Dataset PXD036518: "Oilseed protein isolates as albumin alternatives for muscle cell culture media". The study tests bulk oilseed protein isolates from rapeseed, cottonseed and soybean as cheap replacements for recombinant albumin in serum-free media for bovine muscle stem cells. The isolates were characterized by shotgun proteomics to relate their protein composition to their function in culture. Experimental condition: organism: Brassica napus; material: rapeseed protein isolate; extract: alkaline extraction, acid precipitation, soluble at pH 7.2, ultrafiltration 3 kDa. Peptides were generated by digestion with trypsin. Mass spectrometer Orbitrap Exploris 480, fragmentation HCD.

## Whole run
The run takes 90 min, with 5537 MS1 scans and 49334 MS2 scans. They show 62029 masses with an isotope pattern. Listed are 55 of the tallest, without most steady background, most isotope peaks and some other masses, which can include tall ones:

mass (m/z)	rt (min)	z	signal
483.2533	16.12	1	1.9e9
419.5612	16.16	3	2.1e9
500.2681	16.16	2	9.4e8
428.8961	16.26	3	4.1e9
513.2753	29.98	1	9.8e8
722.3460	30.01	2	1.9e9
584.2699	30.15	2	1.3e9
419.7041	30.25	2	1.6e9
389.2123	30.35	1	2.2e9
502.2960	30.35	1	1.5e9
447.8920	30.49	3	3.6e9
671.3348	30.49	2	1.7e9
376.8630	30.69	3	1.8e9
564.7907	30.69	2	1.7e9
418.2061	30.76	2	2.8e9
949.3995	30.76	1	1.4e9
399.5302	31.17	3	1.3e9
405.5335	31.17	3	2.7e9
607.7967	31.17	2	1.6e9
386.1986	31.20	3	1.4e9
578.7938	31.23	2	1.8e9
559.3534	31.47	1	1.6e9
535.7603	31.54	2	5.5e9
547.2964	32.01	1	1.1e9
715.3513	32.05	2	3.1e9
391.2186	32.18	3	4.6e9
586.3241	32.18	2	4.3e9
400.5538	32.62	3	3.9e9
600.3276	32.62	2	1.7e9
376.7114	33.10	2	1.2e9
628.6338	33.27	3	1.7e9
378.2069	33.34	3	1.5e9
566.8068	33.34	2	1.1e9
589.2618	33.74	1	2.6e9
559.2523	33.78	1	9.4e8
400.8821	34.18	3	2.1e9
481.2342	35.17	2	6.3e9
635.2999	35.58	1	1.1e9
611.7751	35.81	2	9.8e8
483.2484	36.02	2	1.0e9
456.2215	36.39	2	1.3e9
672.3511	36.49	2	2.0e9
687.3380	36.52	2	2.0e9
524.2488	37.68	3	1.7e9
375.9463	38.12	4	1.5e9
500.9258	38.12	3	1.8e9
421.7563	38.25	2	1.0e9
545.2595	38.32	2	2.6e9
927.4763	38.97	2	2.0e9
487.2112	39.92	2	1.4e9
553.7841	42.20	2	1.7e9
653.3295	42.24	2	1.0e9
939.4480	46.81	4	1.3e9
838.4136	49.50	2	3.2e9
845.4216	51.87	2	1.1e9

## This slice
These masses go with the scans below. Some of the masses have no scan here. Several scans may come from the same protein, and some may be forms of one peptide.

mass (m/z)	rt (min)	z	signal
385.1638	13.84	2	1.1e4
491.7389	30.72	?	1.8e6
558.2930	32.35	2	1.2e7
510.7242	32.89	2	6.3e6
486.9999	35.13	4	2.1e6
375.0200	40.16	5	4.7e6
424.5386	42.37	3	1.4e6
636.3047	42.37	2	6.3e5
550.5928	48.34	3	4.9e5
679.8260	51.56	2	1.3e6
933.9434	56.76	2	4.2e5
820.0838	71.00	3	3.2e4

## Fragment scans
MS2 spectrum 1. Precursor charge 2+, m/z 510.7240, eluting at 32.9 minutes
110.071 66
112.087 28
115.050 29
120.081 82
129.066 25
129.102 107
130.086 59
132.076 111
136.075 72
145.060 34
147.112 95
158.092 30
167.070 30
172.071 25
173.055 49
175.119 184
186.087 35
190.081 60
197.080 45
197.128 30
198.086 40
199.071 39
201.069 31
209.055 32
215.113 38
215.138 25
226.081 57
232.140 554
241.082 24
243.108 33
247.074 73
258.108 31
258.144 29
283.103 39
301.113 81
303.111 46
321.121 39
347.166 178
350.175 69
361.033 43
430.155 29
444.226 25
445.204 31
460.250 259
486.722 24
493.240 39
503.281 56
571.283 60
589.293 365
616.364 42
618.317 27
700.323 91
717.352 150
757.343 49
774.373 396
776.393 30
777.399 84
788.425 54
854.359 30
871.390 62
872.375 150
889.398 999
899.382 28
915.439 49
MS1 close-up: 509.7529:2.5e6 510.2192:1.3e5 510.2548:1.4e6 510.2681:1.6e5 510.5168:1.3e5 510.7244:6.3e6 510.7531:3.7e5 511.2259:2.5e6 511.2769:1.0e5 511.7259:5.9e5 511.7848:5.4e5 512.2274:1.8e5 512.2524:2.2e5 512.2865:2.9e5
Top hit: MN(+0.98)GQELDGR [0.99]
Ion assignments:
- 175.119: y1
- 232.140: y2
- 347.166: y3
- 460.250: y4
- 589.293: y5
- 717.352: y6
- 774.373: y7
- 889.398: y8
- 445.204: y8++
- 247.074: b2
- 158.092: y1-NH3
- 215.113: y2-NH3
- 571.283: y5-H2O
- 700.323: y6-NH3
- 350.175: y6-H2O++
- 757.343: y7-NH3
- 871.390: y8-H2O
- 872.375: y8-NH3
- 145.060: int N(+0.98)G-CO
- 173.055: int N(+0.98)G
- 186.087: int GQ
- 258.108: int QE
- 301.113: int N(+0.98)GQ
- 430.155: int N(+0.98)GQE
- 112.087: immonium R-NH3

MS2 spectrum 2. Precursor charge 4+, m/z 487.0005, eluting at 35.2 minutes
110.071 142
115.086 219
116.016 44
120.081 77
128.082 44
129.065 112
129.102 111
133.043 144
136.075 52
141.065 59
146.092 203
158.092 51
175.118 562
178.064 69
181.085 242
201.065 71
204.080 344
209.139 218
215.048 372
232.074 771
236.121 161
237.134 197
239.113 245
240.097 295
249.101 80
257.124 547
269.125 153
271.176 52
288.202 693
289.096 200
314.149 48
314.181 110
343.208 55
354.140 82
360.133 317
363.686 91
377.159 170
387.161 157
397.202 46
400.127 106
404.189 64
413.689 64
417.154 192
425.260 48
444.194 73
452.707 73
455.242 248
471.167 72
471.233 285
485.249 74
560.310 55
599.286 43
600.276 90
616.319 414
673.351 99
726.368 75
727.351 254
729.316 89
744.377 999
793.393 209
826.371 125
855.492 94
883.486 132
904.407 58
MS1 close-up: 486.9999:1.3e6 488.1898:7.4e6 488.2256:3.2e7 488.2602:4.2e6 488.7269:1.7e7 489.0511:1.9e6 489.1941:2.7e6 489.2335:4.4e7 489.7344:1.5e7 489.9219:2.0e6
Top hit: HVPQHRPGPLPEDFYR [0.90]
Ion assignments:
- 175.118: y1
- 485.249: y3
- 600.276: y4
- 729.316: y5
- 826.371: y6
- 413.689: y6++
- 237.134: b2
- 455.242: b8++
- 560.310: b10++
- 673.351: b12++
- 158.092: y1-NH3
- 209.139: a2
- 110.071: immonium H
- 120.081: immonium F
- 136.075: immonium Y

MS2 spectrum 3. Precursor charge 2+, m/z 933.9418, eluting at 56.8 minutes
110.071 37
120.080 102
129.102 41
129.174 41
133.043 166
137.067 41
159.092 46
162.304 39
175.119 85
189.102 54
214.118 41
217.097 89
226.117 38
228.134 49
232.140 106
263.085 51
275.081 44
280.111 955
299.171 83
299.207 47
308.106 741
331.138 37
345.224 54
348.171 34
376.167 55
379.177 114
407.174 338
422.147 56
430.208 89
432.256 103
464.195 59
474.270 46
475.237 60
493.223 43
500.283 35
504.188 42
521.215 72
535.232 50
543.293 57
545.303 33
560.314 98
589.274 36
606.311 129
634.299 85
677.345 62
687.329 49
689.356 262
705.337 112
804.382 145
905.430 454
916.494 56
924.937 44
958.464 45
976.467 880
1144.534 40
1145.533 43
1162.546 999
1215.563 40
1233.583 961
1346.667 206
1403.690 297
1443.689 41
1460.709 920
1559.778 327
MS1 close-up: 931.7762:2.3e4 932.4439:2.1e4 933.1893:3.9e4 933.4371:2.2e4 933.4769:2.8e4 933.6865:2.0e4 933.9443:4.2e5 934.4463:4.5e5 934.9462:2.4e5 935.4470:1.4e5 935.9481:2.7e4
Top hit: C(+57.02)FVGGLAWATDEQSLGR [0.99]
Ion assignments:
- 175.119: y1
- 232.140: y2
- 345.224: y3
- 432.256: y4
- 560.314: y5
- 689.356: y6
- 804.382: y7
- 905.430: y8
- 976.467: y9
- 1162.546: y10
- 1233.583: y11
- 1346.667: y12
- 1403.690: y13
- 1460.709: y14
- 1559.778: y15
- 308.106: b2
- 407.174: b3
- 464.195: b4
- 521.215: b5
- 634.299: b6
- 705.337: b7
- 543.293: y5-NH3
- 958.464: y9-H2O
- 1144.534: y10-H2O
- 1215.563: y11-H2O
- 1443.689: y14-NH3
- 687.329: b7-H2O
- 133.043: a1
- 280.111: a2
- 379.177: a3
- 493.223: a5
- 677.345: a7
- 924.937: p-H2O++
- 214.118: int VGG
- 228.134: int GGL
- 299.171: int GGLA
- 430.208: int AWAT
- 120.080: immonium F
- 159.092: immonium W
- 1145.533: y10-H2O M+1

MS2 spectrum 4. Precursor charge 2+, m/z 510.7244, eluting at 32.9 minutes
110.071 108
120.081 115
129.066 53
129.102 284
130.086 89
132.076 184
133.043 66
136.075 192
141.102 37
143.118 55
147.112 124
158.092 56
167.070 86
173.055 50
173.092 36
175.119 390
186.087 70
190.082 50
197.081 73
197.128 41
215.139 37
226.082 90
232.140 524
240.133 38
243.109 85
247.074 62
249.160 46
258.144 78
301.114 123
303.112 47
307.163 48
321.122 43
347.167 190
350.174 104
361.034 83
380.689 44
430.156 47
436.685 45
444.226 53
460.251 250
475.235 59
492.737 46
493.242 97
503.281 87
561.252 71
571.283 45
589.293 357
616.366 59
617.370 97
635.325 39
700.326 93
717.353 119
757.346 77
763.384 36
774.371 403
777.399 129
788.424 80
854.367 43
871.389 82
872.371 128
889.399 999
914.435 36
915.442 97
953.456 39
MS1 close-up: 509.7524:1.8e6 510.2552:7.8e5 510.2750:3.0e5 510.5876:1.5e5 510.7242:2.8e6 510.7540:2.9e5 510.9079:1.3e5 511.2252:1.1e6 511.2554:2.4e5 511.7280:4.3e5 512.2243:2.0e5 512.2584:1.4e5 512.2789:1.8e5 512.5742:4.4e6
Same precursor as scan 1 and at about the same time. Recurring here: that scan's y1, y2, y3, y4, y5, y6, y7 and y8.
Top hit: MN(+0.98)GQELDGR [0.99]
Ion assignments:
- 175.119: y1
- 232.140: y2
- 347.167: y3
- 460.251: y4
- 589.293: y5
- 717.353: y6
- 774.371: y7
- 889.399: y8
- 247.074: b2
- 158.092: y1-NH3
- 571.283: y5-H2O
- 700.326: y6-NH3
- 350.174: y6-H2O++
- 757.346: y7-NH3
- 871.389: y8-H2O
- 872.371: y8-NH3
- 173.055: int N(+0.98)G
- 186.087: int GQ
- 301.114: int N(+0.98)GQ
- 430.156: int N(+0.98)GQE

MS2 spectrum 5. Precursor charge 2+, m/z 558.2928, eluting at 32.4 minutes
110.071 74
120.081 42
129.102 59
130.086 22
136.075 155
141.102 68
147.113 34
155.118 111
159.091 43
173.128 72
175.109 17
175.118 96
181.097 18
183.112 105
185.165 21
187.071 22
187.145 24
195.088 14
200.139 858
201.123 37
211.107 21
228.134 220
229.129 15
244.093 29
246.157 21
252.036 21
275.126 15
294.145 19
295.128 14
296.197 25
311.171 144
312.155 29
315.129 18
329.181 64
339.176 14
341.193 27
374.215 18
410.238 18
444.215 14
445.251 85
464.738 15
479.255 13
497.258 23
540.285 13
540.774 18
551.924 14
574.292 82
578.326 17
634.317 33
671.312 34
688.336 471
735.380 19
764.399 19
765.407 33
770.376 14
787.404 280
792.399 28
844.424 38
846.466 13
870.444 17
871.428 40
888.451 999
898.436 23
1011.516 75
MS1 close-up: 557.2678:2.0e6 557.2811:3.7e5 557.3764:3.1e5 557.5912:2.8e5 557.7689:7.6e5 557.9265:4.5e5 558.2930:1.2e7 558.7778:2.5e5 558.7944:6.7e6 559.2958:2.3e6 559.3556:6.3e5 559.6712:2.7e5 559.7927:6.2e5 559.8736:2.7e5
Top hit: NITVNEAQAR [0.99]
Ion assignments:
- 175.118: y1
- 246.157: y2
- 374.215: y3
- 445.251: y4
- 574.292: y5
- 688.336: y6
- 787.404: y7
- 888.451: y8
- 228.134: b2
- 329.181: b3
- 229.129: y2-NH3
- 671.312: y6-NH3
- 770.376: y7-NH3
- 871.428: y8-NH3
- 211.107: b2-NH3
- 311.171: b3-H2O
- 312.155: b3-NH3
- 410.238: b4-H2O
- 200.139: a2
- 173.128: int TV-CO
- 183.112: int TV-H2O
- 201.123: int TV
- 244.093: int NE
- 315.129: int NEA

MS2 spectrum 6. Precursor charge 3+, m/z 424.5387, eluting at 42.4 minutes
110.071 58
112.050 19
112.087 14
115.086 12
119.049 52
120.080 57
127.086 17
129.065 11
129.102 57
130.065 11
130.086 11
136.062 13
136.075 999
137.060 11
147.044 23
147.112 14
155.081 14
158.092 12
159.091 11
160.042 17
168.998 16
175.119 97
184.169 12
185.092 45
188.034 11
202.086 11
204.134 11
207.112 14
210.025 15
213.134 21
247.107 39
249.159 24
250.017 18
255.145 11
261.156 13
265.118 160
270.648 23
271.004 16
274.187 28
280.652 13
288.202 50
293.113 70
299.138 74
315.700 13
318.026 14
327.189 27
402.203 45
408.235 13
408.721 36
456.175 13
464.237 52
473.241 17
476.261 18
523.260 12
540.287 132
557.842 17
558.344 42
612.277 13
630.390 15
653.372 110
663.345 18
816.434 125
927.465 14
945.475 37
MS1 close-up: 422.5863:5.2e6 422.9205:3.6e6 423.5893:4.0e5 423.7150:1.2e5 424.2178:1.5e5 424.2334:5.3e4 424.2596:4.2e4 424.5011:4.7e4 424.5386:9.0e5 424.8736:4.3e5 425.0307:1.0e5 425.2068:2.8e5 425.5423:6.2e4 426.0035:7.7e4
Top hit: YYEYLDHLR [0.99]
Ion assignments:
- 175.119: y1
- 288.202: y2
- 213.134: y3++
- 540.287: y4
- 270.648: y4++
- 653.372: y5
- 327.189: y5++
- 816.434: y6
- 408.721: y6++
- 945.475: y7
- 473.241: y7++
- 456.175: b3
- 158.092: y1-NH3
- 408.235: y3-NH3
- 523.260: y4-NH3
- 927.465: y7-H2O
- 464.237: y7-H2O++
- 299.138: a2
- 265.118: int YE-CO
- 293.113: int YE
- 110.071: immonium H
- 112.087: immonium R-NH3
- 136.075: immonium Y

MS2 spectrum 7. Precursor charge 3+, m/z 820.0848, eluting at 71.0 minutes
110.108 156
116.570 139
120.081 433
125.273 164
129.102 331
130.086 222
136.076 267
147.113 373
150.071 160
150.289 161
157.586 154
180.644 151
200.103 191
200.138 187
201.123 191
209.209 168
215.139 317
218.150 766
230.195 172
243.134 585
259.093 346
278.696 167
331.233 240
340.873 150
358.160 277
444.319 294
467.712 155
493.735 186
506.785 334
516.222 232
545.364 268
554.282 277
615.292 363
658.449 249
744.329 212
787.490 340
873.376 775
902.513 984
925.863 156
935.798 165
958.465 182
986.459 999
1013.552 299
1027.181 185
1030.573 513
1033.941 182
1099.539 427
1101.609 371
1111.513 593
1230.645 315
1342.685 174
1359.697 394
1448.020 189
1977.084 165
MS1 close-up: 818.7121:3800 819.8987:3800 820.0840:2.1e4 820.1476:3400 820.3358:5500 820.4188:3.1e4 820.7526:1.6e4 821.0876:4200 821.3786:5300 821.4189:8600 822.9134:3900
Top hit: LGC(+57.02)GQVEELIEEAQDELTLIAK [0.99]
Ion assignments:
- 147.113: y1
- 218.150: y2
- 331.233: y3
- 444.319: y4
- 545.364: y5
- 658.449: y6
- 787.490: y7
- 902.513: y8
- 1030.573: y9
- 1101.609: y10
- 1230.645: y11
- 1359.697: y12
- 516.222: b5
- 615.292: b6
- 744.329: b7
- 873.376: b8
- 986.459: b9
- 1099.539: b10
- 129.102: y1-H2O
- 130.086: y1-NH3
- 200.138: y2-H2O
- 201.123: y2-NH3
- 1013.552: y9-NH3
- 506.785: y9-H2O++
- 958.465: a9
- 200.103: int AQ
- 215.139: int LT
- 243.134: int EL
- 259.093: int EE
- 358.160: int VEE

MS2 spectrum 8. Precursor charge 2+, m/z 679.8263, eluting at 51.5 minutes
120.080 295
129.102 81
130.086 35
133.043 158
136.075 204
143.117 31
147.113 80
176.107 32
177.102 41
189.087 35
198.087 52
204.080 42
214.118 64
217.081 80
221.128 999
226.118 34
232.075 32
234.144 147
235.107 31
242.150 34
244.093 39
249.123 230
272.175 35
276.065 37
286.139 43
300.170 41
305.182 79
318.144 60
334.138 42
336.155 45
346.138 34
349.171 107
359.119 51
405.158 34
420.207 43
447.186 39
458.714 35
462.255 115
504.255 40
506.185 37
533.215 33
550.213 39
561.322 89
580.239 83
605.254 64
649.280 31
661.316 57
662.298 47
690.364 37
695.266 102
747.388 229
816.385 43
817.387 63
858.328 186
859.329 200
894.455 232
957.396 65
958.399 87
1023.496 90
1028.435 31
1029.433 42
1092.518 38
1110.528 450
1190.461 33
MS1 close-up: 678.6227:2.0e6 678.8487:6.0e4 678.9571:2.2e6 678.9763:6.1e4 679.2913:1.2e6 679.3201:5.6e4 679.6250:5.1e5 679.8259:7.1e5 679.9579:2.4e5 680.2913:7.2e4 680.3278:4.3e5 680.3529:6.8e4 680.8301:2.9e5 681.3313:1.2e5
Top hit: TFSEFGEVLDSK [0.99]
Ion assignments:
- 147.113: y1
- 234.144: y2
- 349.171: y3
- 462.255: y4
- 561.322: y5
- 690.364: y6
- 747.388: y7
- 894.455: y8
- 1023.496: y9
- 1110.528: y10
- 249.123: b2
- 336.155: b3
- 129.102: y1-H2O
- 130.086: y1-NH3
- 1092.518: y10-H2O
- 318.144: b3-H2O
- 447.186: b4-H2O
- 221.128: a2
- 189.087: int SE-CO
- 217.081: int SE
- 235.107: int FS
- 286.139: int GEV
- 334.138: int EFG
- 120.080: immonium F
Probable co-eluting peptide: VNEDFLQC(+57.02)AVYDC(+57.02)DSAK, charge 3, m/z 678.62; its peaks: b2 214.118, y3 305.182, y4 420.207, y5 580.239, b5 605.254, y6 695.266, y7 858.328, y8 957.396, y9 1028.435

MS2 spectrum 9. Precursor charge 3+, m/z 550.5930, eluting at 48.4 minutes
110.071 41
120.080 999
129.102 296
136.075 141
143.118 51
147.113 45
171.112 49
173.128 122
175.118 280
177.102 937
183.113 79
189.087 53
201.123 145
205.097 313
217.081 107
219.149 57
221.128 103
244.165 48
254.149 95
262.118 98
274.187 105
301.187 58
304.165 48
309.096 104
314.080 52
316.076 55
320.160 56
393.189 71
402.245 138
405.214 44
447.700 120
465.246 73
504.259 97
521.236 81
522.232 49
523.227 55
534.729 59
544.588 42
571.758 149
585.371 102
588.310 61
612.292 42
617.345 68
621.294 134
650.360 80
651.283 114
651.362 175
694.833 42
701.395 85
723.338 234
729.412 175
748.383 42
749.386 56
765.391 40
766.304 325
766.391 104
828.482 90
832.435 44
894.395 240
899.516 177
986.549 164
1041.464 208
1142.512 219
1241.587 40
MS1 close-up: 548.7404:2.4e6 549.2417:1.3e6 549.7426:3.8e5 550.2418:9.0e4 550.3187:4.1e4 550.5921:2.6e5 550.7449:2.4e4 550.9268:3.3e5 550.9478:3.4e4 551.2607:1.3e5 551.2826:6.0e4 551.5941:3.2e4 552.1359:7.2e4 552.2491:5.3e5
Top hit: GFGFVTFKDEESMR [0.99]
Ion assignments:
- 175.118: y1
- 393.189: y3
- 522.232: y4
- 766.304: y6
- 894.395: y7
- 447.700: y7++
- 1041.464: y8
- 521.236: y8++
- 1142.512: y9
- 571.758: y9++
- 1241.587: y10
- 621.294: y10++
- 694.833: y11++
- 723.338: y12++
- 205.097: b2
- 262.118: b3
- 612.292: y10-H2O++
- 177.102: a2
- 544.588: p-H2O+++
- 189.087: int ES-CO
- 217.081: int ES
- 304.165: int GFV
- 405.214: int GFVT
- 120.080: immonium F
Probable co-eluting peptide: ISAVDLSLGPK, charge 2, m/z 550.32; its peaks: y1 147.113, b2 201.123, y2 244.165, y3 301.187, y7 729.412, y8 828.482, y9 899.516, y10 986.549

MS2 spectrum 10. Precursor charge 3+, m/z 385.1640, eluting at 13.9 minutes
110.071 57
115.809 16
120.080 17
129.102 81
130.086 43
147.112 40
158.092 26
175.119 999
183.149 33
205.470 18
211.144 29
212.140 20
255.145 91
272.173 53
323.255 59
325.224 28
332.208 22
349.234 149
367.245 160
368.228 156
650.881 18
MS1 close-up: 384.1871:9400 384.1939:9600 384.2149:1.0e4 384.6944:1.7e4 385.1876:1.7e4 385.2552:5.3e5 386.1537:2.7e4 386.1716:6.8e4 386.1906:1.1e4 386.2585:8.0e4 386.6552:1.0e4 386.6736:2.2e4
Top hit: no reliable match

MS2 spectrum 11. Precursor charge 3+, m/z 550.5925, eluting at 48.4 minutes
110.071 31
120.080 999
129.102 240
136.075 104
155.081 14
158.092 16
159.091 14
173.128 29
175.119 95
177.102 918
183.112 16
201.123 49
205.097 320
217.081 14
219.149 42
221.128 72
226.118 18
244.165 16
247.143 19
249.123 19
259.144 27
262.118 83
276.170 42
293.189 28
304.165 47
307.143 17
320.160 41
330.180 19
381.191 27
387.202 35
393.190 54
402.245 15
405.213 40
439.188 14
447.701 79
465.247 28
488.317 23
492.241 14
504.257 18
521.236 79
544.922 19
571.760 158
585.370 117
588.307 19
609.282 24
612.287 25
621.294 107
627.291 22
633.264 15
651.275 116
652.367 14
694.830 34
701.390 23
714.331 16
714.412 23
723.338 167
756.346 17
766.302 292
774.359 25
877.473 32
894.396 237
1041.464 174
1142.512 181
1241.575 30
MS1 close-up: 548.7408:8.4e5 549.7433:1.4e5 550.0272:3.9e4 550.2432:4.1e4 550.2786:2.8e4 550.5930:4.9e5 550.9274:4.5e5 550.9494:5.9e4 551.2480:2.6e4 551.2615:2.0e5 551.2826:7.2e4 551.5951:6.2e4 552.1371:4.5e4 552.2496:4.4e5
Same precursor as scan 9 and at about the same time. Shared peaks include that scan's y8, y8++, y9, y9++, y10, y10++, y11++ and y12++.
Top hit: GFGFVTFKDEESMR [0.99]
Ion assignments:
- 175.119: y1
- 393.190: y3
- 651.275: y5
- 766.302: y6
- 894.396: y7
- 447.701: y7++
- 1041.464: y8
- 521.236: y8++
- 1142.512: y9
- 571.760: y9++
- 1241.575: y10
- 621.294: y10++
- 694.830: y11++
- 723.338: y12++
- 205.097: b2
- 262.118: b3
- 158.092: y1-NH3
- 633.264: y5-H2O
- 439.188: y7-NH3++
- 612.287: y10-H2O++
- 714.331: y12-H2O++
- 177.102: a2
- 173.128: int VT-CO
- 183.112: int VT-H2O
- 201.123: int VT
- 217.081: int ES
- 219.149: int FV-CO
- 221.128: int TF-CO
- 247.143: int FV
- 249.123: int TF
- 276.170: int FK
- 304.165: int GFV
- 405.213: int GFVT
- 492.241: int TFKD
- 120.080: immonium F

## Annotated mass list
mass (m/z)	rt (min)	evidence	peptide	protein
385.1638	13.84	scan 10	not assigned	-
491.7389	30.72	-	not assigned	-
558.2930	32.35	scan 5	NITVNEAQAR	RRM domain-containing protein (A0ABQ8CJU7)
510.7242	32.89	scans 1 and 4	MN(+0.98)GQELDGR	RRM domain-containing protein (A0ABQ8CJU7)
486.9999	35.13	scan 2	HVPQHRPGPLPEDFYR	NADH dehydrogenase [ubiquinone] 1 alpha subcomplex subunit 5, mitochondrial (A0ABQ8EB13)
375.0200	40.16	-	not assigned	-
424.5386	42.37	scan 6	YYEYLDHLR	BnaAnng08440D protein (A0A078IB48)
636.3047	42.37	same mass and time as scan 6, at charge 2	YYEYLDHLR	BnaAnng08440D protein (A0A078IB48)
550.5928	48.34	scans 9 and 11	GFGFVTFKDEESMR	RRM domain-containing protein (A0ABQ8CJU7)
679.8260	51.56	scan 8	TFSEFGEVLDSK	RRM domain-containing protein (A0ABQ8CJU7)
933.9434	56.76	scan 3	C(+57.02)FVGGLAWATDEQSLGR	RRM domain-containing protein (A0ABQ8CJU7)
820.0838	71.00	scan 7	LGC(+57.02)GQVEELIEEAQDELTLIAK	NADH dehydrogenase [ubiquinone] 1 alpha subcomplex subunit 5, mitochondrial (A0ABQ8EB13)

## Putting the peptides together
- Scans 1, 3, 4, 5, 8, 9 and 11: 5 peptides of RRM domain-containing protein (HID58_024970, A0ABQ8CJU7). These scans cover residues 15-43, 55-68 and 74-92 of its 164 residues.
- Scans 2 and 7: 2 peptides of NADH dehydrogenase [ubiquinone] 1 alpha subcomplex subunit 5, mitochondrial (HID58_005271, A0ABQ8EB13). These scans cover residues 81-102 and 152-167 of its 192 residues.